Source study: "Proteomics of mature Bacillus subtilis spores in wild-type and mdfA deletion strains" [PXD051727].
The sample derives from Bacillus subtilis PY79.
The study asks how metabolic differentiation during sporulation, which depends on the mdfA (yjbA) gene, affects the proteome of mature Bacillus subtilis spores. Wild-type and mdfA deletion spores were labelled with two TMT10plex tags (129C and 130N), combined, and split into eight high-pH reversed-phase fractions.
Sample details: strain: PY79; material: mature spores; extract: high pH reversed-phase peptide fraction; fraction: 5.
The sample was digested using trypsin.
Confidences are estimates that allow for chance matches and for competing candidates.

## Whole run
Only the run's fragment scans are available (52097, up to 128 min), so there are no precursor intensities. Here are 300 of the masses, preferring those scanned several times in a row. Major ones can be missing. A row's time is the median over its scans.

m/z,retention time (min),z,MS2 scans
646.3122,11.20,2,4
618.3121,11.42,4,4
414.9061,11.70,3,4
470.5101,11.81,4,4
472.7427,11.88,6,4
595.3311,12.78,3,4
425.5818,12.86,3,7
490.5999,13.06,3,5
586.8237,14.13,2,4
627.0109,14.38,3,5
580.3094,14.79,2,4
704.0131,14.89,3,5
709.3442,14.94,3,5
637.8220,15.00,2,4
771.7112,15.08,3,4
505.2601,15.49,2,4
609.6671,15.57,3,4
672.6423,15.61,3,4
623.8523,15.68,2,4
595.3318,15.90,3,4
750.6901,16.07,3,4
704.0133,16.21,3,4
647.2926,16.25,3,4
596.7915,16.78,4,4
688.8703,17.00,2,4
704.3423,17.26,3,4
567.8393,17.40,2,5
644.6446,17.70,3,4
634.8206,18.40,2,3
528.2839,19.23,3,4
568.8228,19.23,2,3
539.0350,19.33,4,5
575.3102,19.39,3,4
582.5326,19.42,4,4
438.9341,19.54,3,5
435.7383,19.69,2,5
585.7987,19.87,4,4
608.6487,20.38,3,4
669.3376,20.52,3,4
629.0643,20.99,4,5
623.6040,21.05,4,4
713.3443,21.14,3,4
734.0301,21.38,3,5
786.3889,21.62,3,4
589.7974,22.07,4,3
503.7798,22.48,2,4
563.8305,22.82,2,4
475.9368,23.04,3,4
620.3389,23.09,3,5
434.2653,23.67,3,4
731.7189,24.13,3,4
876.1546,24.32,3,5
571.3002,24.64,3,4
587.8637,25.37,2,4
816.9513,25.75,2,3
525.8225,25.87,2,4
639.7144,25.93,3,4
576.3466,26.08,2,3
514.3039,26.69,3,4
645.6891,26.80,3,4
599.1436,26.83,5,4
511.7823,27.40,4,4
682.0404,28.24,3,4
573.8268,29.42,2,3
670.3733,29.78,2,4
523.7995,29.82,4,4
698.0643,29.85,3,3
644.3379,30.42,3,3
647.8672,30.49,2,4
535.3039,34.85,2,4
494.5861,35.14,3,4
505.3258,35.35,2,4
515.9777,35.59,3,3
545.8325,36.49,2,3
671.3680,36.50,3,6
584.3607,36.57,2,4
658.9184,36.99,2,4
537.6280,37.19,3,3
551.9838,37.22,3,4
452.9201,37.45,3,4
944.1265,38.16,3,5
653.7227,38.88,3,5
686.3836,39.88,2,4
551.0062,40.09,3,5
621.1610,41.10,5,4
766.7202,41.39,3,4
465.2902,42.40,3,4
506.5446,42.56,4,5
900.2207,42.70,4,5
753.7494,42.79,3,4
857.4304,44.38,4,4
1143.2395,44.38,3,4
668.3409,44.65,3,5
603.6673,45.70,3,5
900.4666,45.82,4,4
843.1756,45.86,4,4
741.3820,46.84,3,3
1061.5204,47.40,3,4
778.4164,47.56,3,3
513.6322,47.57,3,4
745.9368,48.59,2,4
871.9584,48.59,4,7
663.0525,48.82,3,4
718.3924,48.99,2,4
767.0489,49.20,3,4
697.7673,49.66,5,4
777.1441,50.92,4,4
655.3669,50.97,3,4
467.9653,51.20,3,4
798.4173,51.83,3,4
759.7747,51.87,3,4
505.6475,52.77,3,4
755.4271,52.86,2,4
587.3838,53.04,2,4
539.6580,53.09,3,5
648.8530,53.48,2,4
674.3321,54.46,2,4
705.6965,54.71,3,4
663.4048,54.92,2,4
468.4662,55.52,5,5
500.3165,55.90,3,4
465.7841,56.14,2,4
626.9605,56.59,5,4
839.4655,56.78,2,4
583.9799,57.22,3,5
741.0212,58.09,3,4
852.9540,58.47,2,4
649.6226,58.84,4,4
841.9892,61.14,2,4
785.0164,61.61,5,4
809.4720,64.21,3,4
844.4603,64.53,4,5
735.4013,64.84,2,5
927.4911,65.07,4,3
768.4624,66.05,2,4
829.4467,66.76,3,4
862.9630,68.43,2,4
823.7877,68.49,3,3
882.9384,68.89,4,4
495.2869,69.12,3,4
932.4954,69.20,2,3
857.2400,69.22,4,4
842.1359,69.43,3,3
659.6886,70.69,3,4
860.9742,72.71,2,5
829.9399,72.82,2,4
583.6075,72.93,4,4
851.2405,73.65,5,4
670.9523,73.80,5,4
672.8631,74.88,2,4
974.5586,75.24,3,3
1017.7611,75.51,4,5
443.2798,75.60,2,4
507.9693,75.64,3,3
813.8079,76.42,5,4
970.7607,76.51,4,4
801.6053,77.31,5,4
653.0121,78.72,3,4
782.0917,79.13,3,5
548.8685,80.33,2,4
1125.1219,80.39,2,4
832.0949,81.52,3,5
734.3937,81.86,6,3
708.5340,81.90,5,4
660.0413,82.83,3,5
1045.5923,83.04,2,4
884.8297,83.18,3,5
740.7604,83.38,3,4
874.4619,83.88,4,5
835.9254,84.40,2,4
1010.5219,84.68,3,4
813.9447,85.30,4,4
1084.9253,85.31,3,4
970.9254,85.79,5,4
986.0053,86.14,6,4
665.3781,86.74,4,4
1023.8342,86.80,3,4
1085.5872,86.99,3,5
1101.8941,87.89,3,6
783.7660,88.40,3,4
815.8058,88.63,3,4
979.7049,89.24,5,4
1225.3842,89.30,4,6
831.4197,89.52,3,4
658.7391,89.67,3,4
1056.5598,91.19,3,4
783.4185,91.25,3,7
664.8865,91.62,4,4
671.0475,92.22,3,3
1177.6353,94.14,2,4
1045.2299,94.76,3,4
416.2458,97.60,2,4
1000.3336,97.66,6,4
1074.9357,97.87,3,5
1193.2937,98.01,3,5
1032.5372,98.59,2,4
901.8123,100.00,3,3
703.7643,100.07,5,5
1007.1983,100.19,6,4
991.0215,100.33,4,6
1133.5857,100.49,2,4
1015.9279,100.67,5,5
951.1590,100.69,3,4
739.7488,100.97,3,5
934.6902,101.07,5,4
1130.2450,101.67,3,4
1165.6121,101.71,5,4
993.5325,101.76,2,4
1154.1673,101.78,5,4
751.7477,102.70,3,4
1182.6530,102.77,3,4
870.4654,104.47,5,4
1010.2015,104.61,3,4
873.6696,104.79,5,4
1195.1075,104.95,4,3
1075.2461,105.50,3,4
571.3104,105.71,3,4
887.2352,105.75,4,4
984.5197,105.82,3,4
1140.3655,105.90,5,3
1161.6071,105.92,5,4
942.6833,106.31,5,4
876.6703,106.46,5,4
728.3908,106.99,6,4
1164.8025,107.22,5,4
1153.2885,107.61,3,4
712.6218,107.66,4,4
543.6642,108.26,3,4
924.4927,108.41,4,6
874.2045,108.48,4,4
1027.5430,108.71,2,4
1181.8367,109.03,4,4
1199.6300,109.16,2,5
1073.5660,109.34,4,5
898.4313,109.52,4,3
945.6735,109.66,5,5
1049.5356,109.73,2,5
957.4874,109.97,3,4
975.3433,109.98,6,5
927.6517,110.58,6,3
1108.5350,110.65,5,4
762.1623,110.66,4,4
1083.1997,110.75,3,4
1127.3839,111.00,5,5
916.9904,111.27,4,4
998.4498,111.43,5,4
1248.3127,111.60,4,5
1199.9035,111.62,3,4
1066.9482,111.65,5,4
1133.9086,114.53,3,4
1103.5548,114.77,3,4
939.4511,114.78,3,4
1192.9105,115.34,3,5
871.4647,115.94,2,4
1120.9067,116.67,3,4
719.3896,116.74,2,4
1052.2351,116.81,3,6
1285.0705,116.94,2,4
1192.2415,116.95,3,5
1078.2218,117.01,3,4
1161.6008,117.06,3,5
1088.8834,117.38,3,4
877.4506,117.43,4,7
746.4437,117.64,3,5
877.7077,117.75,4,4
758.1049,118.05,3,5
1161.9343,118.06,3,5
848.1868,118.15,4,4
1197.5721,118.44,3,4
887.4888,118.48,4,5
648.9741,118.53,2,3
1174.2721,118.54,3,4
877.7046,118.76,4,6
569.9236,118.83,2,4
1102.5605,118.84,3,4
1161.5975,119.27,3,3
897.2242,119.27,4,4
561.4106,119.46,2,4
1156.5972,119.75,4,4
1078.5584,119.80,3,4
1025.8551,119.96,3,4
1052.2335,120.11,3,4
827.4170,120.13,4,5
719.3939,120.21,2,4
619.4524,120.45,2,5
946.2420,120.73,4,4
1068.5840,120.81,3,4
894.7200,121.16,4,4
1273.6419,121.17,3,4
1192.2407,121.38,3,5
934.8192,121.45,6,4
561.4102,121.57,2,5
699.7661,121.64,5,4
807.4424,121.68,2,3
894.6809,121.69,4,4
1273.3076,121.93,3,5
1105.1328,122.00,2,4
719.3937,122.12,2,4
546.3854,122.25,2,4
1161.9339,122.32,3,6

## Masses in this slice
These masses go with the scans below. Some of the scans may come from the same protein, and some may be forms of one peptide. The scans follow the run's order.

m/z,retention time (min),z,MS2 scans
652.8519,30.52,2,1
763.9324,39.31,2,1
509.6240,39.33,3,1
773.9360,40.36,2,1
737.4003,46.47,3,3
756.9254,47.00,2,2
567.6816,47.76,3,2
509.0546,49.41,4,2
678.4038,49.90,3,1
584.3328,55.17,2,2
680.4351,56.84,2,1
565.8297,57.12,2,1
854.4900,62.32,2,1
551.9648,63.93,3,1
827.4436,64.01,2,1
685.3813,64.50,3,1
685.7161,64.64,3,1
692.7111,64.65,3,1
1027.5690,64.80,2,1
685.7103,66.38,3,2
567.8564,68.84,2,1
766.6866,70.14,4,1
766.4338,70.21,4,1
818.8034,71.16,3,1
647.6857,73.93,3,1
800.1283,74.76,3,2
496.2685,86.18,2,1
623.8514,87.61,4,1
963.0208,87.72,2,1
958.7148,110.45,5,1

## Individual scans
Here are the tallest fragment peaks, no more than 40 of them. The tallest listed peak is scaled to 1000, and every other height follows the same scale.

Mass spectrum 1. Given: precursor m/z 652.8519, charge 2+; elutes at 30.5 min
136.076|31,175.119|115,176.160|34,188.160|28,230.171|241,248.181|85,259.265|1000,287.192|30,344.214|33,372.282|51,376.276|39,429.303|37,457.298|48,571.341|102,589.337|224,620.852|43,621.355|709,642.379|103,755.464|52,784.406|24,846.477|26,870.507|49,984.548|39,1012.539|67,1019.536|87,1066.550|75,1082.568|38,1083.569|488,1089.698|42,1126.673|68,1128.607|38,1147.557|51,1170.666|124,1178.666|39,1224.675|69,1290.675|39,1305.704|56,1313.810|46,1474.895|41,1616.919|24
Annotation:
* 175.119 = y1 +R
* 287.192 = b1 +(+229.16)-G
* 344.214 = b2 +G
* 457.298 = b3 +I
* 571.341 = b4 +N
* 642.379 = b5 +A
* 755.464 = b6 +L
* 784.406 = y7-CH4SO
* 429.303 = a3
* 620.852 = precursor-CH4SO++
* 230.171 = intact tag
Top candidate: (+229.16)-GGINALNNM(+15.99)R
Conf.: fairly high
Protein: FMN-dependent NADPH-azoreductase (azr, O07529)

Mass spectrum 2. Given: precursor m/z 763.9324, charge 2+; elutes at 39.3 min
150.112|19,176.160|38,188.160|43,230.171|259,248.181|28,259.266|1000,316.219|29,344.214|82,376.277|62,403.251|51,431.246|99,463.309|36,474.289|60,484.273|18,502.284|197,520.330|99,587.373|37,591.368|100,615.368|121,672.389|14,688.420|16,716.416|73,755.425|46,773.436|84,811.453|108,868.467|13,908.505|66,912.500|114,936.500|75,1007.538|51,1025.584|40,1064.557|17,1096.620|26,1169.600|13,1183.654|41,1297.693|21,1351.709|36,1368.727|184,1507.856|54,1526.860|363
Annotation:
* 376.277 = y1 +K(+229.16)
* 463.309 = y2 +S
* 520.330 = y3 +G
* 591.368 = y4 +A
* 811.453 = y6 +GY
* 912.500 = y7 +T
* 1025.584 = y8 +L
* 1096.620 = y9 +A
* 1183.654 = y10 +S
* 344.214 = b1 +(+229.16)-N
* 431.246 = b2 +S
* 502.284 = b3 +A
* 615.368 = b4 +L
* 716.416 = b5 +T
* 773.436 = b6 +G
* 936.500 = b7 +Y
* 1007.538 = b8 +A
* 1064.557 = b9 +G
* 484.273 = b3-H2O
* 316.219 = a1
* 403.251 = a2
* 474.289 = a3
* 587.373 = a4
* 688.420 = a5
* 908.505 = a7
* 755.425 = precursor-NH3++
* 1526.860 = precursor
* 230.171 = intact tag
Top candidate: (+229.16)-NSALTGYAGSK(+229.16)
Conf.: high
Protein: Methylated-DNA--protein-cysteine methyltransferase, constitutive (ogt, P11742)

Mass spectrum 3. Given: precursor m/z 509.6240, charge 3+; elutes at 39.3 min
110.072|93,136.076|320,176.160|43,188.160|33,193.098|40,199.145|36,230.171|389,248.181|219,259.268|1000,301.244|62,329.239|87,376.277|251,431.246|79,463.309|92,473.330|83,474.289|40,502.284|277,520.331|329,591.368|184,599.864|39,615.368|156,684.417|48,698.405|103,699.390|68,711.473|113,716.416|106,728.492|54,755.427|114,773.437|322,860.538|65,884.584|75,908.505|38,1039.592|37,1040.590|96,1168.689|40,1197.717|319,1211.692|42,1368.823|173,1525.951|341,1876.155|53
The same neutral mass as scan 2, in a different charge state and at about the same time. The peaks in common include that scan's b3, b4, b5, b6, y1, y2, y3 and y4.
Annotation:
* 376.277 = y1 +K(+229.16)
* 463.309 = y2 +S
* 520.331 = y3 +G
* 591.368 = y4 +A
* 431.246 = b2 +(+229.16)-NS
* 502.284 = b3 +A
* 615.368 = b4 +L
* 716.416 = b5 +T
* 773.437 = b6 +G
* 698.405 = b5-H2O
* 699.390 = b5-NH3
* 755.427 = b6-H2O
* 474.289 = a3
* 136.076 = Y immonium
* 230.171 = intact tag
Top candidate: (+229.16)-NSALTGYAGSK(+229.16)
Conf.: high
Protein: Methylated-DNA--protein-cysteine methyltransferase, constitutive (ogt, P11742)

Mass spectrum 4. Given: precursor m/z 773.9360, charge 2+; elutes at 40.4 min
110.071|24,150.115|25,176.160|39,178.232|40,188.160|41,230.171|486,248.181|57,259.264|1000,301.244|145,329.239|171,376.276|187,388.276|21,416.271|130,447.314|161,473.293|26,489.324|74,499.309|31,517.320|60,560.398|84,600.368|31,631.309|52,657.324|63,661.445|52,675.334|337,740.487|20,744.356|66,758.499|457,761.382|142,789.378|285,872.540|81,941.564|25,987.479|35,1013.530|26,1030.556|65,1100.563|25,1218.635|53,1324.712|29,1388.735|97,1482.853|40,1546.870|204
Annotation:
* 376.276 = y1 +K(+229.16)
* 447.314 = y2 +A
* 560.398 = y3 +L
* 661.445 = y4 +T
* 758.499 = y5 +P
* 789.378 = b5
* 987.479 = b7 +PT
* 1100.563 = b8 +L
* 740.487 = y5-H2O
* 761.382 = a5
* 1546.870 = precursor
* 230.171 = intact tag
Top candidate: (+229.16)-MQENGPTLAK(+229.16)
Conf.: low
Close rivals: (+229.16)-MQENGTPLAK(+229.16) (very low); (+229.16)-MQEGNTPLAK(+229.16) (very low)
Two adjacent residues could be the other way round.

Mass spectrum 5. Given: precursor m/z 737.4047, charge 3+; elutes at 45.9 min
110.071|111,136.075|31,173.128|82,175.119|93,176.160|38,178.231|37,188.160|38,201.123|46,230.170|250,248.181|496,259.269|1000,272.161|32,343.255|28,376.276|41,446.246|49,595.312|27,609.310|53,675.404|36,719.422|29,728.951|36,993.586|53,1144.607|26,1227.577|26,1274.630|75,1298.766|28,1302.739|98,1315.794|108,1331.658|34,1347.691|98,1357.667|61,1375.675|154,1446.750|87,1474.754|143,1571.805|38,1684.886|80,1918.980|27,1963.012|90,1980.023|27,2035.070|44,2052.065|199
Annotation: none made
Top candidate: unassigned

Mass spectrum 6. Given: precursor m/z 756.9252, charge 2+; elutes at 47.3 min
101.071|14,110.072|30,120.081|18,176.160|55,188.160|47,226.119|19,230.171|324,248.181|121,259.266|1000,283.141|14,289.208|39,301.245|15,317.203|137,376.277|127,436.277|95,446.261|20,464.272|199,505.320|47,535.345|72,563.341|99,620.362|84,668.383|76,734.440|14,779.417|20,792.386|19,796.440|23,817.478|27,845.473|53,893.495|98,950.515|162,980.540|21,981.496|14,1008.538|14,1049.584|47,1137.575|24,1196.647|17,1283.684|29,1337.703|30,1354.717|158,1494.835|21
Annotation:
* 376.277 = y1 +K(+229.16)
* 505.320 = y2 +E
* 668.383 = y3 +Y
* 796.440 = y4 +Q
* 893.495 = y5 +P
* 950.515 = y6 +G
* 1049.584 = y7 +V
* 1196.647 = y8 +F
* 317.203 = b1 +(+229.16)-S
* 464.272 = b2 +F
* 563.341 = b3 +V
* 620.362 = b4 +G
* 845.473 = b6 +PQ
* 1008.538 = b7 +Y
* 1137.575 = b8 +E
* 779.417 = y4-NH3
* 446.261 = b2-H2O
* 289.208 = a1
* 436.277 = a2
* 535.345 = a3
* 817.478 = a6
* 980.540 = a7
* 226.119 = internal PQ
* 283.141 = internal GPQ
* 101.071 = Q immonium
* 120.081 = F immonium
* 230.171 = intact tag
Top candidate: (+229.16)-SFVGPQYEK(+229.16)
Conf.: high
Protein: Homoserine dehydrogenase (hom, P19582)

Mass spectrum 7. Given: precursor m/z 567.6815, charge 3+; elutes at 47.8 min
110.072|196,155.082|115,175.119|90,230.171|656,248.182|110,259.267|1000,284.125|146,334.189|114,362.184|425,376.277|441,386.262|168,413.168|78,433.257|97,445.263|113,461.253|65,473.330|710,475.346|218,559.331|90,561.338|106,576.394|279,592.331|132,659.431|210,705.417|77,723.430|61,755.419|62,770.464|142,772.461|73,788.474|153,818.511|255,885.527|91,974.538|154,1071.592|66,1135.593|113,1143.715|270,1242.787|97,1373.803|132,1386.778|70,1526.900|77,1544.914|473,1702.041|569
Annotation:
* 175.119 = y1 +R
* 559.331 = b3 +(+229.16)-VTE
* 1526.900 = b10
* 230.171 = intact tag
Top candidate: (+229.16)-VTEPTLLK(+229.16)GER
Conf.: low
Protein: Uncharacterized protein YqgE (yqgE, P54487), if the peptide is right

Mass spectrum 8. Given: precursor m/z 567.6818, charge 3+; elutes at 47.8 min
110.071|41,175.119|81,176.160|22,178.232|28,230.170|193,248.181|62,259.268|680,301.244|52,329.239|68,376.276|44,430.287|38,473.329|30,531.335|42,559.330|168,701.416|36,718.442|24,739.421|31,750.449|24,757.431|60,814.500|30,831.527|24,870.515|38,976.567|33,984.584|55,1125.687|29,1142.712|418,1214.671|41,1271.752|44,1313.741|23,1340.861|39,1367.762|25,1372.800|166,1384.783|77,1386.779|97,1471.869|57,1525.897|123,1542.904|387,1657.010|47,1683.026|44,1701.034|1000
Annotation:
* 175.119 = y1 +R
* 718.442 = y4 +K(+229.16)GE
* 831.527 = y5 +L
* 1142.712 = y8 +PTL
* 1271.752 = y9 +E
* 1372.800 = y10 +T
* 329.239 = b1 +(+229.16)-V
* 430.287 = b2 +T
* 559.330 = b3 +E
* 757.431 = b5 +PT
* 870.515 = b6 +L
* 1340.861 = b8 +LK(+229.16)
* 701.416 = y4-NH3
* 814.500 = y5-NH3
* 1125.687 = y8-NH3
* 739.421 = b5-H2O
* 301.244 = a1
* 531.335 = a3
* 1701.034 = precursor
* 230.170 = intact tag
Top candidate: (+229.16)-VTEPTLLK(+229.16)GER
Conf.: high
Protein: Uncharacterized protein YqgE (yqgE, P54487)

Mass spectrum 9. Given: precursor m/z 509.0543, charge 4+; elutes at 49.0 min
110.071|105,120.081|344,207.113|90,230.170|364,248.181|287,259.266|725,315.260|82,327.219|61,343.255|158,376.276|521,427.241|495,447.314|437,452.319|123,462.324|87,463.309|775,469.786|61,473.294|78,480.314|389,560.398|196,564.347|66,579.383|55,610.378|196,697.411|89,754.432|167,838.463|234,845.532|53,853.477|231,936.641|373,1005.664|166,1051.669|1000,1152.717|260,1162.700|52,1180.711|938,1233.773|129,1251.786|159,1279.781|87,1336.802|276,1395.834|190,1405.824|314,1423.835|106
Annotation:
* 376.276 = y1 +K(+229.16)
* 463.309 = y2 +S
* 610.378 = y3 +F
* 697.411 = y4 +S
* 754.432 = y5 +G
* 343.255 = b1 +(+229.16)-I
* 480.314 = b2 +H
* 579.383 = b3 +V
* 936.641 = b4 +K(+229.16)
* 1051.669 = b5 +D
* 1180.711 = b6 +E
* 1279.781 = b7 +V
* 1336.802 = b8 +G
* 1423.835 = b9 +S
* 1162.700 = b6-H2O
* 1405.824 = b9-H2O
* 315.260 = a1
* 452.319 = a2
* 1152.717 = a6
* 1251.786 = a7
* 1395.834 = a9
* 473.294 = internal K(+229.16)D
* 110.071 = H immonium
* 120.081 = F immonium
* 230.170 = intact tag
Top candidate: (+229.16)-IHVK(+229.16)DEVGSFSK(+229.16)
Conf.: high
Protein: Homoserine dehydrogenase (hom, P19582)

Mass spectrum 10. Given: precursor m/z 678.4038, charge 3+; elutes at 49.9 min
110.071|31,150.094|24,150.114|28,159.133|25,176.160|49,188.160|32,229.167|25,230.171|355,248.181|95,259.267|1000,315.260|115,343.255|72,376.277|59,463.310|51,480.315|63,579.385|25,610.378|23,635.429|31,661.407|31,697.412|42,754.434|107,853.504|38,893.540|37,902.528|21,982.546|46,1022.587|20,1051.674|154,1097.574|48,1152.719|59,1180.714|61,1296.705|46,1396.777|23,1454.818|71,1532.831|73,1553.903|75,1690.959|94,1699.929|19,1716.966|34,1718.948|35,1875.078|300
Same neutral mass as scan 9, at another charge. Shared peaks include scan 9's b3, b5, b6, y1, y2, y3, y4 and y5.
Annotation:
* 376.277 = y1 +K(+229.16)
* 463.310 = y2 +S
* 610.378 = y3 +F
* 697.412 = y4 +S
* 754.434 = y5 +G
* 853.504 = y6 +V
* 982.546 = y7 +E
* 1097.574 = y8 +D
* 1553.903 = y10 +VK(+229.16)
* 1690.959 = y11 +H
* 343.255 = b1 +(+229.16)-I
* 480.315 = b2 +H
* 579.385 = b3 +V
* 1051.674 = b5 +K(+229.16)D
* 1180.714 = b6 +E
* 315.260 = a1
* 1152.719 = a6
* 110.071 = H immonium
* 230.171 = intact tag
Top candidate: (+229.16)-IHVK(+229.16)DEVGSFSK(+229.16)
Conf.: high
Protein: Homoserine dehydrogenase (hom, P19582)

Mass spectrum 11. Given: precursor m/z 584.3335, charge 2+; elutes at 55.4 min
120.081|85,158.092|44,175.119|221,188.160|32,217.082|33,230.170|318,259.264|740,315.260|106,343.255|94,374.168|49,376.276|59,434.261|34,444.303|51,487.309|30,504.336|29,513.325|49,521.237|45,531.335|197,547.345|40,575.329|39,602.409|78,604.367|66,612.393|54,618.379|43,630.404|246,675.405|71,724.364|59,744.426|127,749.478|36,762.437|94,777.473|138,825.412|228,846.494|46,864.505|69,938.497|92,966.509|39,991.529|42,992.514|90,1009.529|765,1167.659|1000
Annotation:
* 175.119 = y1 +R
* 724.364 = y6
* 825.412 = y7 +T
* 343.255 = b1 +(+229.16)-I
* 444.303 = b2 +T
* 531.335 = b3 +S
* 630.404 = b4 +V
* 777.473 = b5 +F
* 864.505 = b6 +S
* 158.092 = y1-NH3
* 374.168 = y3-NH3
* 521.237 = y4-NH3
* 513.325 = b3-H2O
* 612.393 = b4-H2O
* 846.494 = b6-H2O
* 315.260 = a1
* 602.409 = a4
* 749.478 = a5
* 575.329 = precursor-H2O++
* 1167.659 = precursor
* 120.081 = F immonium
* 230.170 = intact tag
Top candidate: (+229.16)-ITSVFSER
Conf.: high
Protein: Homoserine dehydrogenase (hom, P19582)

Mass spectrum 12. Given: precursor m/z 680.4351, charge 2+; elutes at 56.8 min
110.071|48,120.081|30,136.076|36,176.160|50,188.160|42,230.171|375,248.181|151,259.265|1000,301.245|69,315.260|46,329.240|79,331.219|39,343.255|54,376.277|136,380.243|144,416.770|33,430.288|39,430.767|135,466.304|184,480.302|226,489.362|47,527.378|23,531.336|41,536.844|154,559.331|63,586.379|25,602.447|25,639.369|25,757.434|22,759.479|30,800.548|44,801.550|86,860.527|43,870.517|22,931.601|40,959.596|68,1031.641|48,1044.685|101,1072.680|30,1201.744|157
Annotation:
* 376.277 = y1 +K(+229.16)
* 489.362 = y2 +L
* 602.447 = y3 +L
* 800.548 = y5 +PT
* 329.240 = b1 +(+229.16)-V
* 430.288 = b2 +T
* 559.331 = b3 +E
* 757.434 = b5 +PT
* 870.517 = b6 +L
* 301.245 = a1
* 531.336 = a3
* 230.171 = intact tag
* 801.550 = y5 M+1
Top candidate: (+229.16)-VTEPTLLK(+229.16) via the M+1 peak
Conf.: fairly high
Protein: Uncharacterized protein YqgE (yqgE, P54487)

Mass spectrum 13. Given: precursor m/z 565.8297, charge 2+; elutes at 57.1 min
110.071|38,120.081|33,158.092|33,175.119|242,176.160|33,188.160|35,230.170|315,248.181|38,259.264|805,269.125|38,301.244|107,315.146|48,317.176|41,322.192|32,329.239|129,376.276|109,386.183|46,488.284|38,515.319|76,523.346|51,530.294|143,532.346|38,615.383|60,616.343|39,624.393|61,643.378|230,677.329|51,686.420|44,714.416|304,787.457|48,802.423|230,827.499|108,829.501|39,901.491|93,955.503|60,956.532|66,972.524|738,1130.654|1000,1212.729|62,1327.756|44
Annotation:
* 175.119 = y1 +R
* 488.284 = y4 +ALE
* 616.343 = y5 +Q
* 802.423 = y6 +W
* 329.239 = b1 +(+229.16)-V
* 515.319 = b2 +W
* 643.378 = b3 +Q
* 714.416 = b4 +A
* 827.499 = b5 +L
* 158.092 = y1-NH3
* 301.244 = a1
* 615.383 = a3
* 686.420 = a4
* 1130.654 = precursor
* 386.183 = internal WQA
* 230.170 = intact tag
Top candidate: (+229.16)-VWQALER
Conf.: high
Protein: Methylated-DNA--protein-cysteine methyltransferase, constitutive (ogt, P11742)

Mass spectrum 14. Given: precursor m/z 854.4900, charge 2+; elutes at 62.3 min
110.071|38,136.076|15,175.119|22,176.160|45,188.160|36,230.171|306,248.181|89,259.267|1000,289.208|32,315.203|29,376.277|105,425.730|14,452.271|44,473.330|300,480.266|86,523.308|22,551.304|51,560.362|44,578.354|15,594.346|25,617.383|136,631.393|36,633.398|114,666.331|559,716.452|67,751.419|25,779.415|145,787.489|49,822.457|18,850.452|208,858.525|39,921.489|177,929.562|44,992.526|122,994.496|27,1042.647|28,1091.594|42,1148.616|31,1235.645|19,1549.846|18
Annotation:
* 376.277 = y1 +K(+229.16)
* 473.330 = y2 +P
* 560.362 = y3 +S
* 617.383 = y4 +G
* 716.452 = y5 +V
* 787.489 = y6 +A
* 858.525 = y7 +A
* 929.562 = y8 +A
* 1042.647 = y9 +I
* 480.266 = b2 +(+229.16)-SY
* 551.304 = b3 +A
* 666.331 = b4 +D
* 779.415 = b5 +I
* 850.452 = b6 +A
* 921.489 = b7 +A
* 992.526 = b8 +A
* 1091.594 = b9 +V
* 1148.616 = b10 +G
* 1235.645 = b11 +S
* 289.208 = a1
* 452.271 = a2
* 523.308 = a3
* 751.419 = a5
* 822.457 = a6
* 136.076 = Y immonium
* 230.171 = intact tag
Top candidate: (+229.16)-SYADIAAAVGSPK(+229.16)
Conf.: high
Protein: Methylated-DNA--protein-cysteine methyltransferase, constitutive (ogt, P11742)

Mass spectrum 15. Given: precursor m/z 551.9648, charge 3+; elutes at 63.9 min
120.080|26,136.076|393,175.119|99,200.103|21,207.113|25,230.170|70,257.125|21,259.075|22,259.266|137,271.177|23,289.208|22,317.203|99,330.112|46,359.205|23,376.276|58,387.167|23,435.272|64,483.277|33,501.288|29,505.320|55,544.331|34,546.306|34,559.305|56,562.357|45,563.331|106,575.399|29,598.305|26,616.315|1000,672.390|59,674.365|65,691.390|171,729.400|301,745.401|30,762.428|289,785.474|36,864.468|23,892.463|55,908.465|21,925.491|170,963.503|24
Annotation:
* 175.119 = y1 +R
* 435.272 = y3 +FL
* 563.331 = y4 +Q
* 691.390 = y5 +Q
* 762.428 = y6 +A
* 925.491 = y7 +Y
* 317.203 = b1 +(+229.16)-S
* 501.288 = b3 +PS
* 616.315 = b4 +D
* 729.400 = b5 +I
* 892.463 = b6 +Y
* 963.503 = b7 +A
* 271.177 = y2-NH3
* 546.306 = y4-NH3
* 674.365 = y5-NH3
* 745.401 = y6-NH3
* 908.465 = y7-NH3
* 483.277 = b3-H2O
* 598.305 = b4-H2O
* 289.208 = a1
* 864.468 = a6
* 200.103 = internal AQ
* 257.125 = internal QQ
* 120.080 = F immonium
* 136.076 = Y immonium
* 230.170 = intact tag
Top candidate: (+229.16)-SPSDIYAQQFLR
Conf.: high
Protein: Homoserine dehydrogenase (hom, P19582)

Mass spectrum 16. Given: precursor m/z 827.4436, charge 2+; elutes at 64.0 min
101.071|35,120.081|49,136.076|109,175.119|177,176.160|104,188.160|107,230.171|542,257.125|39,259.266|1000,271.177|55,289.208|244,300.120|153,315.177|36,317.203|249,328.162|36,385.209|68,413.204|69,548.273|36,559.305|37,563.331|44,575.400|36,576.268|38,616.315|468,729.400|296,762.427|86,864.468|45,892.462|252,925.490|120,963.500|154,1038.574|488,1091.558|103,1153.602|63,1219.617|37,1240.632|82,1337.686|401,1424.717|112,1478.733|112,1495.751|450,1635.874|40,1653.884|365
Same neutral mass as scan 15, at another charge and at about the same time. The peaks in common include that scan's b4, b5, b6, b7, y1, y4, y6 and y7.
Annotation:
* 175.119 = y1 +R
* 563.331 = y4 +QFL
* 762.427 = y6 +AQ
* 925.490 = y7 +Y
* 1038.574 = y8 +I
* 1153.602 = y9 +D
* 1240.632 = y10 +S
* 1337.686 = y11 +P
* 317.203 = b1 +(+229.16)-S
* 616.315 = b4 +PSD
* 729.400 = b5 +I
* 892.462 = b6 +Y
* 963.500 = b7 +A
* 1091.558 = b8 +Q
* 1219.617 = b9 +Q
* 271.177 = y2-NH3
* 289.208 = a1
* 864.468 = a6
* 1653.884 = precursor
* 257.125 = internal QQ
* 300.120 = internal PSD
* 328.162 = internal AQQ
* 413.204 = internal PSDI
* 576.268 = internal PSDIY
* 101.071 = Q immonium
* 120.081 = F immonium
* 136.076 = Y immonium
* 230.171 = intact tag
Top candidate: (+229.16)-SPSDIYAQQFLR
Conf.: high
Protein: Homoserine dehydrogenase (hom, P19582)

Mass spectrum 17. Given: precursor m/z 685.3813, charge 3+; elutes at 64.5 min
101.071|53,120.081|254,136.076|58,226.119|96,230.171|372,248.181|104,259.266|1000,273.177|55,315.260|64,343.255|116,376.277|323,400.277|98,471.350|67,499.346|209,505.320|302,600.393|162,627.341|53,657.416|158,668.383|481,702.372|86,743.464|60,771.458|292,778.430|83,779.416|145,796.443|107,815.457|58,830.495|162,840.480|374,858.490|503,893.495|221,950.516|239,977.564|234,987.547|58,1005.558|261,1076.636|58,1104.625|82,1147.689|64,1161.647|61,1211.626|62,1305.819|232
Relative to scan 6, the neutral mass is about 541.29 Da heavier. The peaks in common include that scan's y1, y2, y3, y4, y5 and y6. Shifted by that mass: scan 6's b1 to 858.490 (b7 here), b2 to 1005.558 (b8 here), b3 to 1104.625 (b9 here), b4 to 1161.647 (b10 here).
Annotation:
* 376.277 = y1 +K(+229.16)
* 505.320 = y2 +E
* 668.383 = y3 +Y
* 796.443 = y4 +Q
* 893.495 = y5 +P
* 950.516 = y6 +G
* 343.255 = b1 +(+229.16)-L
* 400.277 = b2 +G
* 499.346 = b3 +V
* 600.393 = b4 +T
* 657.416 = b5 +G
* 771.458 = b6 +N
* 858.490 = b7 +S
* 1005.558 = b8 +F
* 1104.625 = b9 +V
* 1161.647 = b10 +G
* 778.430 = y4-H2O
* 779.416 = y4-NH3
* 840.480 = b7-H2O
* 987.547 = b8-H2O
* 315.260 = a1
* 471.350 = a3
* 743.464 = a6
* 830.495 = a7
* 977.564 = a8
* 1076.636 = a9
* 226.119 = internal PQ
* 101.071 = Q immonium
* 120.081 = F immonium
* 136.076 = Y immonium
* 230.171 = intact tag
Top candidate: (+229.16)-LGVTGNSFVGPQYEK(+229.16)
Conf.: high
Protein: Homoserine dehydrogenase (hom, P19582)

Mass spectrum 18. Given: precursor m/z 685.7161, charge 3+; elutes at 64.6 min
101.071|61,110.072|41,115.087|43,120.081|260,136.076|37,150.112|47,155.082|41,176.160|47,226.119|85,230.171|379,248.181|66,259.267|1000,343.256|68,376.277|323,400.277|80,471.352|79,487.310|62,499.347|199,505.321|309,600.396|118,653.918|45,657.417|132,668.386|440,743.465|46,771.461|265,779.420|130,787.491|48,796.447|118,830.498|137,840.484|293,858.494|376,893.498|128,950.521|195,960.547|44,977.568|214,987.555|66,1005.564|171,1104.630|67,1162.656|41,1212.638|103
Annotation:
* 376.277 = y1 +K(+229.16)
* 505.321 = y2 +E
* 668.386 = y3 +Y
* 796.447 = y4 +Q
* 893.498 = y5 +P
* 950.521 = y6 +G
* 343.256 = b1 +(+229.16)-L
* 400.277 = b2 +G
* 499.347 = b3 +V
* 600.396 = b4 +T
* 657.417 = b5 +G
* 771.461 = b6 +N
* 858.494 = b7 +S
* 1005.564 = b8 +F
* 1104.630 = b9 +V
* 487.310 = y2-H2O
* 779.420 = y4-NH3
* 840.484 = b7-H2O
* 987.555 = b8-H2O
* 471.352 = a3
* 743.465 = a6
* 830.498 = a7
* 977.568 = a8
* 155.082 = internal GP
* 226.119 = internal PQ
* 101.071 = Q immonium
* 120.081 = F immonium
* 136.076 = Y immonium
* 230.171 = intact tag
Top candidate: (+229.16)-LGVTGNSFVGPQYEK(+229.16) via the M+1 peak
Conf.: high
Protein: Homoserine dehydrogenase (hom, P19582)

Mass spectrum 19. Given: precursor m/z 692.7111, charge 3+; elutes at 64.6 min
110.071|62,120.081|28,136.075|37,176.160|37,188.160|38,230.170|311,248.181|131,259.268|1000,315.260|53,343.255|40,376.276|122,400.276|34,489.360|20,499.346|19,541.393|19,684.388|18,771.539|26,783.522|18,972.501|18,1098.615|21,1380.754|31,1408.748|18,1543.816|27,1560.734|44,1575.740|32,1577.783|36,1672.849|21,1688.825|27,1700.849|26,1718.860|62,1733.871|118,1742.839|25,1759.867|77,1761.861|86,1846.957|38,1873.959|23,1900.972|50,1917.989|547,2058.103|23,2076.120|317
Annotation:
* 376.276 = y1 +K(+229.16)
* 972.501 = y6
* 1577.783 = y12
* 1733.871 = y14 +GV
* 343.255 = b1 +(+229.16)-L
* 400.276 = b2 +G
* 499.346 = b3 +V
* 1700.849 = b14
* 315.260 = a1
* 1672.849 = a14
* 2076.120 = precursor
* 120.081 = F immonium
* 136.075 = Y immonium
* 230.170 = intact tag
Top candidate: (+229.16)-LGVTGNSFVGPQYEK(+229.16) with a sodium ion in place of a proton (+21.982 Da) (unlocalised)
Conf.: low
Protein: Homoserine dehydrogenase (hom, P19582), if the peptide is right

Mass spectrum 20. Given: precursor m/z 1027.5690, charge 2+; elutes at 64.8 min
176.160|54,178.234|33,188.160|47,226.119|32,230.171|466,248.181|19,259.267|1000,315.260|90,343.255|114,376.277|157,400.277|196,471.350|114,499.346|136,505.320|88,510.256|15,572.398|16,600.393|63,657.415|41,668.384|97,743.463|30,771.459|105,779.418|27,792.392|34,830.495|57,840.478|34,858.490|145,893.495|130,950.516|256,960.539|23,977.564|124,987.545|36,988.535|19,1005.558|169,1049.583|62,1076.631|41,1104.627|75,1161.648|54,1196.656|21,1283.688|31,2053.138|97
Same neutral mass as scan 17, in a different charge state and at about the same time. Shared peaks include scan 17's b8, b9, b10, y1, y2, y3, y5 and y6.
Annotation:
* 376.277 = y1 +K(+229.16)
* 505.320 = y2 +E
* 668.384 = y3 +Y
* 893.495 = y5 +PQ
* 950.516 = y6 +G
* 1049.583 = y7 +V
* 1196.656 = y8 +F
* 1283.688 = y9 +S
* 343.255 = b1 +(+229.16)-L
* 400.277 = b2 +G
* 499.346 = b3 +V
* 600.393 = b4 +T
* 657.415 = b5 +G
* 771.459 = b6 +N
* 858.490 = b7 +S
* 1005.558 = b8 +F
* 1104.627 = b9 +V
* 1161.648 = b10 +G
* 779.418 = y4-NH3
* 840.478 = b7-H2O
* 987.545 = b8-H2O
* 988.535 = b8-NH3
* 315.260 = a1
* 471.350 = a3
* 572.398 = a4
* 743.463 = a6
* 830.495 = a7
* 977.564 = a8
* 1076.631 = a9
* 226.119 = internal PQ
* 230.171 = intact tag
Top candidate: (+229.16)-LGVTGNSFVGPQYEK(+229.16)
Conf.: high
Protein: Homoserine dehydrogenase (hom, P19582)

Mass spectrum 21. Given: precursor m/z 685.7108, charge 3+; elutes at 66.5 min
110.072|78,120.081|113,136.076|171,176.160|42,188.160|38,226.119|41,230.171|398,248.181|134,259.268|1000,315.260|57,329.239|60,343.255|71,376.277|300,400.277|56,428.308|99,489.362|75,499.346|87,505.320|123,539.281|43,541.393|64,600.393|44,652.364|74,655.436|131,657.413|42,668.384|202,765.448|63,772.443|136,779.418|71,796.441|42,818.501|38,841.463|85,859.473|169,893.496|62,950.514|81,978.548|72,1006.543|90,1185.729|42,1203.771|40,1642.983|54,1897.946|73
Relative to scan 20, the neutral mass is about 0.99 Da heavier. Recurring here: that scan's b3, b4, b5, y1, y2, y3, y5 and y6. Moved by the same mass: that scan's b6 to 772.443, b7 to 859.473, b8 to 1006.543.
Annotation:
* 376.277 = y1 +K(+229.16)
* 505.320 = y2 +E
* 668.384 = y3 +Y
* 796.441 = y4 +Q
* 893.496 = y5 +P
* 950.514 = y6 +G
* 343.255 = b1 +(+229.16)-L
* 400.277 = b2 +G
* 499.346 = b3 +V
* 600.393 = b4 +T
* 657.413 = b5 +G
* 772.443 = b6 +N(+0.98)
* 859.473 = b7 +S
* 1006.543 = b8 +F
* 779.418 = y4-NH3
* 841.463 = b7-H2O
* 315.260 = a1
* 978.548 = a8
* 226.119 = internal PQ
* 120.081 = F immonium
* 136.076 = Y immonium
* 230.171 = intact tag
Top candidate: (+229.16)-LGVTGN(+0.98)SFVGPQYEK(+229.16)
Conf.: high
Protein: Homoserine dehydrogenase (hom, P19582)

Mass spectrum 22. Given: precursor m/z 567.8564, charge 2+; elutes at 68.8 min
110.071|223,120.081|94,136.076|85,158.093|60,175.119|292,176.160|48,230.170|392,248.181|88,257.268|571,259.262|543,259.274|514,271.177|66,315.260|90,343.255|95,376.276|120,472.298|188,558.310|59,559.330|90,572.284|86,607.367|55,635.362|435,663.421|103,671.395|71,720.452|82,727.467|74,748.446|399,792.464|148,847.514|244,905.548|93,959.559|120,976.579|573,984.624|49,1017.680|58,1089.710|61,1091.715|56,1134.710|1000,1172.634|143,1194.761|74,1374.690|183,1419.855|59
Annotation:
* 175.119 = y1 +R
* 663.421 = y5
* 792.464 = y6 +E
* 343.255 = b1 +(+229.16)-I
* 472.298 = b2 +E
* 635.362 = b3 +Y
* 748.446 = b4 +I
* 847.514 = b5 +V
* 158.093 = y1-NH3
* 271.177 = y2-NH3
* 315.260 = a1
* 607.367 = a3
* 720.452 = a4
* 1134.710 = precursor
* 136.076 = Y immonium
* 230.170 = intact tag
Top candidate: (+229.16)-IEYIVLR
Conf.: high
Protein: Uncharacterized protein YqgE (yqgE, P54487)

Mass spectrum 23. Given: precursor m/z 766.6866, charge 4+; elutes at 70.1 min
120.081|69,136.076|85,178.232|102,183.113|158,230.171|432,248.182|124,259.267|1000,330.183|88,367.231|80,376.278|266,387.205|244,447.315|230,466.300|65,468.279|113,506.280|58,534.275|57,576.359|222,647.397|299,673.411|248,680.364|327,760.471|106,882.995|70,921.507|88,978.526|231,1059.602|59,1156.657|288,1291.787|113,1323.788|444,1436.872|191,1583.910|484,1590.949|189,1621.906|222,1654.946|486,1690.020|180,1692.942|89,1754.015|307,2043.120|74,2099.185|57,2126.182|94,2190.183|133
Annotation:
* 376.278 = y1 +K(+229.16)
* 447.315 = y2 +A
* 576.359 = y3 +E
* 647.397 = y4 +A
* 367.231 = b1 +(+229.16)-H
* 466.300 = b2 +V
* 1323.788 = b8
* 1436.872 = b9 +L
* 1583.910 = b10 +M(+15.99)
* 1654.946 = b11 +A
* 1754.015 = b12 +V
* 2190.183 = b16
* 1590.949 = b11-CH4SO
* 1690.020 = b12-CH4SO
* 2043.120 = b15-H2O
* 2126.182 = b16-CH4SO
* 136.076 = Y immonium
* 230.171 = intact tag
Top candidate: (+229.16)-HVVTANK(+229.16)DLM(+15.99)AVYGSELLAEAK(+229.16) via the M+1 peak
Conf.: high
Protein: Homoserine dehydrogenase (hom, P19582)

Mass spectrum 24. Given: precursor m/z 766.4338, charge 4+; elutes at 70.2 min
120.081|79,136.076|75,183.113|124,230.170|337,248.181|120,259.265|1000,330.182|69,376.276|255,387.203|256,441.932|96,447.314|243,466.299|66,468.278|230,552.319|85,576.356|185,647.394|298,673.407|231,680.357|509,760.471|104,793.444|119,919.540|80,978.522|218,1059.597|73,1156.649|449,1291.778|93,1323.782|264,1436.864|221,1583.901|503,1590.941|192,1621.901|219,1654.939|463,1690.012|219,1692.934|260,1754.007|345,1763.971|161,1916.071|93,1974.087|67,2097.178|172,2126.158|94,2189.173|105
Annotation:
* 376.276 = y1 +K(+229.16)
* 447.314 = y2 +A
* 576.356 = y3 +E
* 647.394 = y4 +A
* 760.471 = y5 +L
* 466.299 = b2 +(+229.16)-HV
* 1323.782 = b8
* 441.932 = b8+++
* 1436.864 = b9 +L
* 1583.901 = b10 +M(+15.99)
* 1654.939 = b11 +A
* 552.319 = b11+++
* 1754.007 = b12 +V
* 1974.087 = b14 +YG
* 1590.941 = b11-CH4SO
* 1690.012 = b12-CH4SO
* 2126.158 = b16-CH4SO
* 136.076 = Y immonium
* 230.170 = intact tag
Top candidate: (+229.16)-HVVTANK(+229.16)DLM(+15.99)AVYGSELLAEAK(+229.16)
Conf.: high
Protein: Homoserine dehydrogenase (hom, P19582)

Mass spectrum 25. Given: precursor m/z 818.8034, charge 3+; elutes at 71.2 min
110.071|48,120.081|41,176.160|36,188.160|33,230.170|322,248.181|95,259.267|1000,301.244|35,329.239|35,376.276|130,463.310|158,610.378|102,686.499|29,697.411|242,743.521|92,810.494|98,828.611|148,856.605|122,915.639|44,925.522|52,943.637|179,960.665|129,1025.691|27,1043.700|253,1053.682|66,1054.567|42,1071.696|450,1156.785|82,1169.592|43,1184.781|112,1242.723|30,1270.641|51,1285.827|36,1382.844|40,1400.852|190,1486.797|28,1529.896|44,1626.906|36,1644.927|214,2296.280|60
Annotation:
* 376.276 = y1 +K(+229.16)
* 463.310 = y2 +S
* 610.378 = y3 +F
* 697.411 = y4 +S
* 810.494 = y5 +I
* 925.522 = y6 +D
* 1054.567 = y7 +E
* 1169.592 = y8 +D
* 1270.641 = y9 +T
* 329.239 = b1 +(+229.16)-V
* 686.499 = b2 +K(+229.16)
* 743.521 = b3 +G
* 856.605 = b4 +I
* 943.637 = b5 +S
* 1071.696 = b6 +Q
* 1184.781 = b7 +I
* 1285.827 = b8 +T
* 1400.852 = b9 +D
* 1529.896 = b10 +E
* 1644.927 = b11 +D
* 1053.682 = b6-H2O
* 1382.844 = b9-H2O
* 1626.906 = b11-H2O
* 301.244 = a1
* 828.611 = a4
* 915.639 = a5
* 1043.700 = a6
* 1156.785 = a7
* 120.081 = F immonium
* 230.170 = intact tag
Top candidate: (+229.16)-VK(+229.16)GISQITDEDISFSK(+229.16)
Conf.: high
Protein: Homoserine dehydrogenase (hom, P19582)

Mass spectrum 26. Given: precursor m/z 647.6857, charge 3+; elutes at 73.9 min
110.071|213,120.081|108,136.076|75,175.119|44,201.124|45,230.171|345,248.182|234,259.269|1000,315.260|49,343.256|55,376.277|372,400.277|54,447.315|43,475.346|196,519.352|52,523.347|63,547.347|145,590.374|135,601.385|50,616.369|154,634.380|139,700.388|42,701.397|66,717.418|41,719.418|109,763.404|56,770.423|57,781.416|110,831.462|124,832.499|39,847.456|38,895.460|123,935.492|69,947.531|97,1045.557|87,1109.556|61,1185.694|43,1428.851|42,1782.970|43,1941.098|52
Annotation:
* 376.277 = y1 +K(+229.16)
* 475.346 = y2 +V
* 590.374 = y3 +D
* 719.418 = y4 +E
* 832.499 = y5 +L
* 947.531 = y6 +D
* 343.256 = b1 +(+229.16)-L
* 400.277 = b2 +G
* 547.347 = b3 +F
* 634.380 = b4 +S
* 781.416 = b5 +M(+15.99)
* 895.460 = b6 +N
* 1109.556 = b8 +VD
* 616.369 = b4-H2O
* 717.418 = b5-CH4SO
* 763.404 = b5-H2O
* 831.462 = b6-CH4SO
* 1045.557 = b8-CH4SO
* 315.260 = a1
* 519.352 = a3
* 120.081 = F immonium
* 230.171 = intact tag
Top candidate: (+229.16)-LGFSM(+15.99)NVDLEDVK(+229.16)
Conf.: high
Protein: Homoserine dehydrogenase (hom, P19582)

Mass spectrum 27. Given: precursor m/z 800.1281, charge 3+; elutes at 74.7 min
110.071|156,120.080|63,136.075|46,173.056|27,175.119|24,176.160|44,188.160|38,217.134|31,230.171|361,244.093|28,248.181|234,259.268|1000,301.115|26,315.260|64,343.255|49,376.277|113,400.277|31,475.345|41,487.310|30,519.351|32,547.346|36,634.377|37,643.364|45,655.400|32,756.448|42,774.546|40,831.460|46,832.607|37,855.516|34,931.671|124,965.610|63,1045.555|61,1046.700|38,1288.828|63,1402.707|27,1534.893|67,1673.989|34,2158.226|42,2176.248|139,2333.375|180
Annotation:
* 376.277 = y1 +K(+229.16)
* 475.345 = y2 +V
* 832.607 = y3 +K(+229.16)
* 931.671 = y4 +V
* 1046.700 = y5 +D
* 1288.828 = y7 +LE
* 343.255 = b1 +(+229.16)-L
* 400.277 = b2 +G
* 547.346 = b3 +F
* 634.377 = b4 +S
* 831.460 = b6-CH4SO
* 1045.555 = b8-CH4SO
* 1402.707 = b11-CH4SO
* 315.260 = a1
* 519.351 = a3
* 120.080 = F immonium
* 230.171 = intact tag
Top candidate: (+229.16)-LGFSM(+15.99)NVDLEDVK(+229.16)VK(+229.16) via the M+1 peak
Conf.: high
Protein: Homoserine dehydrogenase (hom, P19582)

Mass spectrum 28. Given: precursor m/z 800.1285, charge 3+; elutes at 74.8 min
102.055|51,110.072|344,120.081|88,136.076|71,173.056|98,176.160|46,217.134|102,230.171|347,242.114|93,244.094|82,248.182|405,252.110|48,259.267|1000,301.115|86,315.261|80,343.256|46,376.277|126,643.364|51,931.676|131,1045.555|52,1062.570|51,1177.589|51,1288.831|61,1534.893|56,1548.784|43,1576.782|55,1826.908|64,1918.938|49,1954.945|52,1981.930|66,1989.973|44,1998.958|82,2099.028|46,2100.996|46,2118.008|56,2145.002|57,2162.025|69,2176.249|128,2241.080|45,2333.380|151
Annotation:
* 376.277 = y1 +K(+229.16)
* 931.676 = y4 +VK(+229.16)V
* 1288.831 = y7 +LED
* 343.256 = b1 +(+229.16)-L
* 1045.555 = b8-CH4SO
* 315.261 = a1
* 102.055 = E immonium
* 120.081 = F immonium
* 230.171 = intact tag
Top candidate: (+229.16)-LGFSM(+15.99)NVDLEDVK(+229.16)VK(+229.16) via the M+1 peak
Conf.: medium
Protein: Homoserine dehydrogenase (hom, P19582), if the peptide is right

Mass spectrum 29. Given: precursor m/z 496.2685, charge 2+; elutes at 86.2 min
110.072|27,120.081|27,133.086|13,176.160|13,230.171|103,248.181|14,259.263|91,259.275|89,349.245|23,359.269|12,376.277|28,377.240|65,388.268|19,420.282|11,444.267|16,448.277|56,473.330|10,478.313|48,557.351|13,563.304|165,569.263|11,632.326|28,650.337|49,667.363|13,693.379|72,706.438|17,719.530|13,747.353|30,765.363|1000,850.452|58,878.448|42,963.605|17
Annotation: none made
Top candidate: no peptide assigned

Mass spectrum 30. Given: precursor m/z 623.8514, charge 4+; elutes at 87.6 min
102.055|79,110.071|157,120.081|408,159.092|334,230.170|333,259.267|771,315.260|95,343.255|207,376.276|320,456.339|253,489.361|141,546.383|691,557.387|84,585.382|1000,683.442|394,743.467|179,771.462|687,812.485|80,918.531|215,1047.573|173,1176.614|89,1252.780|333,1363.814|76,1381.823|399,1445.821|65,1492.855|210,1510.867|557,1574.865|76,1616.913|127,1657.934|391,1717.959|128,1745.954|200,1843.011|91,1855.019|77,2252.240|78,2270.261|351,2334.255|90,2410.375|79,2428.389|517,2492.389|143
Annotation:
* 376.276 = y1 +K(+229.16)
* 489.361 = y2 +I
* 546.383 = y3 +G
* 683.442 = y4 +H
* 812.485 = y5 +E
* 1445.821 = y8 +EM(+15.99)K(+229.16)
* 1574.865 = y9 +E
* 343.255 = b1 +(+229.16)-L
* 456.339 = b2 +I
* 585.382 = b3 +E
* 771.462 = b4 +W
* 918.531 = b5 +F
* 1047.573 = b6 +E
* 1176.614 = b7 +E
* 1252.780 = y7-CH4SO
* 1381.823 = y8-CH4SO
* 1510.867 = y9-CH4SO
* 1657.934 = y10-CH4SO
* 1616.913 = b9-CH4SO
* 1745.954 = b10-CH4SO
* 315.260 = a1
* 557.387 = a3
* 743.467 = a4
* 2492.389 = precursor
* 102.055 = E immonium
* 110.071 = H immonium
* 120.081 = F immonium
* 159.092 = W immonium
* 230.170 = intact tag
Top candidate: (+229.16)-LIEWFEEM(+15.99)K(+229.16)EHGIK(+229.16)
Conf.: high
Protein: Probable phosphatase YqeG (yqeG, P54452)

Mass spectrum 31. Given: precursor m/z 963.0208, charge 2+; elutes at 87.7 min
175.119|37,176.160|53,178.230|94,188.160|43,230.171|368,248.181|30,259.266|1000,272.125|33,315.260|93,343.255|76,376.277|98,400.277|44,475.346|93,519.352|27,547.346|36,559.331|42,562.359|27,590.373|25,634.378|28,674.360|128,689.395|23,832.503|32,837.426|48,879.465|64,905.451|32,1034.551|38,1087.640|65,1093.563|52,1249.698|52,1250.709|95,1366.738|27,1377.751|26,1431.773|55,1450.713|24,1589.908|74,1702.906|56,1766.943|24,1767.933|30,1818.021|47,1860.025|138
Compared with scan 26, this peptide measures about 16.01 Da lighter. Shared peaks include scan 26's b1, b2, b3, b4, y1, y2, y3 and y5. Moved by the same mass: scan 26's b6 to 879.465, b8 to 1093.563.
Annotation:
* 376.277 = y1 +K(+229.16)
* 475.346 = y2 +V
* 590.373 = y3 +D
* 832.503 = y5 +LE
* 343.255 = b1 +(+229.16)-L
* 400.277 = b2 +G
* 547.346 = b3 +F
* 634.378 = b4 +S
* 879.465 = b6 +MN
* 1093.563 = b8 +VD
* 1450.713 = b11 +LED
* 315.260 = a1
* 519.352 = a3
* 230.171 = intact tag
Top candidate: (+229.16)-LGFSMNVDLEDVK(+229.16)
Conf.: fairly high
Protein: Homoserine dehydrogenase (hom, P19582)
Likely interfering peptide: (+229.16)-LTDDYPVFPISAVTR, 2+, precursor 962.02. Ions: y1 175.119, b3 559.331, b4 674.360, b5 837.426, y11 1249.698

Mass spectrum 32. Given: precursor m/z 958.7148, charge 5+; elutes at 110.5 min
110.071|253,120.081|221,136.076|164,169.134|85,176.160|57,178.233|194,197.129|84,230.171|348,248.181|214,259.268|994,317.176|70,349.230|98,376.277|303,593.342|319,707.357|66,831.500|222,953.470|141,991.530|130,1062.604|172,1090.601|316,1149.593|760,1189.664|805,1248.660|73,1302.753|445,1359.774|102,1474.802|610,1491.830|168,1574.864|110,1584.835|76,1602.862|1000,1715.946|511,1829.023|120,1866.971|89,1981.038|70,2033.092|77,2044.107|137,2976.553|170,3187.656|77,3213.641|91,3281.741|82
Annotation:
* 593.342 = y5
* 953.470 = y9
* 1149.593 = y11 +PV
* 1248.660 = y12 +V
* 831.500 = b3 +(+229.16)-K(+229.16)ED
* 991.530 = b4 +C(+57.02)
* 1090.601 = b5 +V
* 1189.664 = b6 +V
* 1302.753 = b7 +I
* 1359.774 = b8 +G
* 1474.802 = b9 +D
* 1602.862 = b10 +Q
* 1715.946 = b11 +L
* 1829.023 = b12 +L
* 2976.553 = b23
* 1062.604 = a5
* 1574.864 = a10
* 169.134 = internal VP-CO
* 197.129 = internal VP
* 110.071 = H immonium
* 120.081 = F immonium
* 136.076 = Y immonium
* 230.171 = intact tag
Top candidate: (+229.16)-K(+229.16)EDC(+57.02)VVIGDQLLTDVLGGNRN(+0.98)GYHTILVVPVASSDGFITR via the M+2 peak
Conf.: medium
Close rivals: (+229.16)-K(+229.16)EDC(+57.02)VVIGDQLLTDVLGGN(+0.98)RNGYHTILVVPVASSDGFITR via the M+2 peak (very low)
Protein: Probable phosphatase YqeG (yqeG, P54452)

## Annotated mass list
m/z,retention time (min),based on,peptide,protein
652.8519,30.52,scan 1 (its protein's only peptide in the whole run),(+229.16)-GGINALNNM(+15.99)R,azr (rests on one peptide)
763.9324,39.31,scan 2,(+229.16)-NSALTGYAGSK(+229.16),ogt
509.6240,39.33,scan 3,(+229.16)-NSALTGYAGSK(+229.16),ogt
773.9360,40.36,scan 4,(+229.16)-MQENGPTLAK(+229.16) (only a guess),-
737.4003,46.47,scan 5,unassigned,-
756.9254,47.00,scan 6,(+229.16)-SFVGPQYEK(+229.16),hom
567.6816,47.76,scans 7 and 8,(+229.16)-VTEPTLLK(+229.16)GER,yqgE
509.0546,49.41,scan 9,(+229.16)-IHVK(+229.16)DEVGSFSK(+229.16),hom
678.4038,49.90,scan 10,(+229.16)-IHVK(+229.16)DEVGSFSK(+229.16),hom
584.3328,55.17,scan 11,(+229.16)-ITSVFSER,hom
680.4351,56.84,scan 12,(+229.16)-VTEPTLLK(+229.16) via the M+1 peak,yqgE
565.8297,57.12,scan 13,(+229.16)-VWQALER,ogt
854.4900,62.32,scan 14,(+229.16)-SYADIAAAVGSPK(+229.16),ogt
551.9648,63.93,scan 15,(+229.16)-SPSDIYAQQFLR,hom
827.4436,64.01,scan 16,(+229.16)-SPSDIYAQQFLR,hom
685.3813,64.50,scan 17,(+229.16)-LGVTGNSFVGPQYEK(+229.16),hom
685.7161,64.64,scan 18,(+229.16)-LGVTGNSFVGPQYEK(+229.16) via the M+1 peak,hom
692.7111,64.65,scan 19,"(+229.16)-LGVTGNSFVGPQYEK(+229.16) and a sodium ion in place of a proton (+21.982 Da), position not fixed by the fragments (only a guess)","hom, if the peptide is right"
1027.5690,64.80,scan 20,(+229.16)-LGVTGNSFVGPQYEK(+229.16),hom
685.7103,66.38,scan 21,(+229.16)-LGVTGN(+0.98)SFVGPQYEK(+229.16),hom
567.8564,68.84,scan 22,(+229.16)-IEYIVLR,yqgE
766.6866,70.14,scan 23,(+229.16)-HVVTANK(+229.16)DLM(+15.99)AVYGSELLAEAK(+229.16) via the M+1 peak,hom
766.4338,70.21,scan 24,(+229.16)-HVVTANK(+229.16)DLM(+15.99)AVYGSELLAEAK(+229.16),hom
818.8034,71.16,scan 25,(+229.16)-VK(+229.16)GISQITDEDISFSK(+229.16),hom
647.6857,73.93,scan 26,(+229.16)-LGFSM(+15.99)NVDLEDVK(+229.16),hom
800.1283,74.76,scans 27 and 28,(+229.16)-LGFSM(+15.99)NVDLEDVK(+229.16)VK(+229.16) via the M+1 peak,hom
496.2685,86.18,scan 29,unassigned,-
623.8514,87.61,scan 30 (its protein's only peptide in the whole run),(+229.16)-LIEWFEEM(+15.99)K(+229.16)EHGIK(+229.16),yqeG (rests on one peptide)
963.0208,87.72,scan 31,(+229.16)-LGFSMNVDLEDVK(+229.16),hom
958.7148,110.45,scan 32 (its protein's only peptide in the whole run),(+229.16)-K(+229.16)EDC(+57.02)VVIGDQLLTDVLGGNRN(+0.98)GYHTILVVPVASSDGFITR via the M+2 peak (uncertain),yqeG (rests on one peptide)

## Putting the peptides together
- Scans 2, 3, 13 and 14: 3 peptides of Methylated-DNA--protein-cysteine methyltransferase, constitutive (ogt, P11742). These scans cover residues 84-90, 98-110 and 137-147 of its 165 residues.
- Scans 6, 9, 10, 11, 15, 16, 17, 18, 20, 21, 23, 24, 25, 26, 27 and 31: 9 peptides of Homoserine dehydrogenase (hom, P19582). These scans cover residues 99-120, 212-240, 323-337 and 341-372 of its 433 residues. Scans 19 and 28 may belong here too.
- Scans 8, 12 and 22: 3 peptides of Uncharacterized protein YqgE (yqgE, P54487). These scans cover residues 345-351 and 420-430 of its 430 residues. Scan 7 may belong here too.
- Scans 30 and 32: 2 peptides of Probable phosphatase YqeG (yqeG, P54452). These scans cover residues 51-64 and 110-149 of its 172 residues.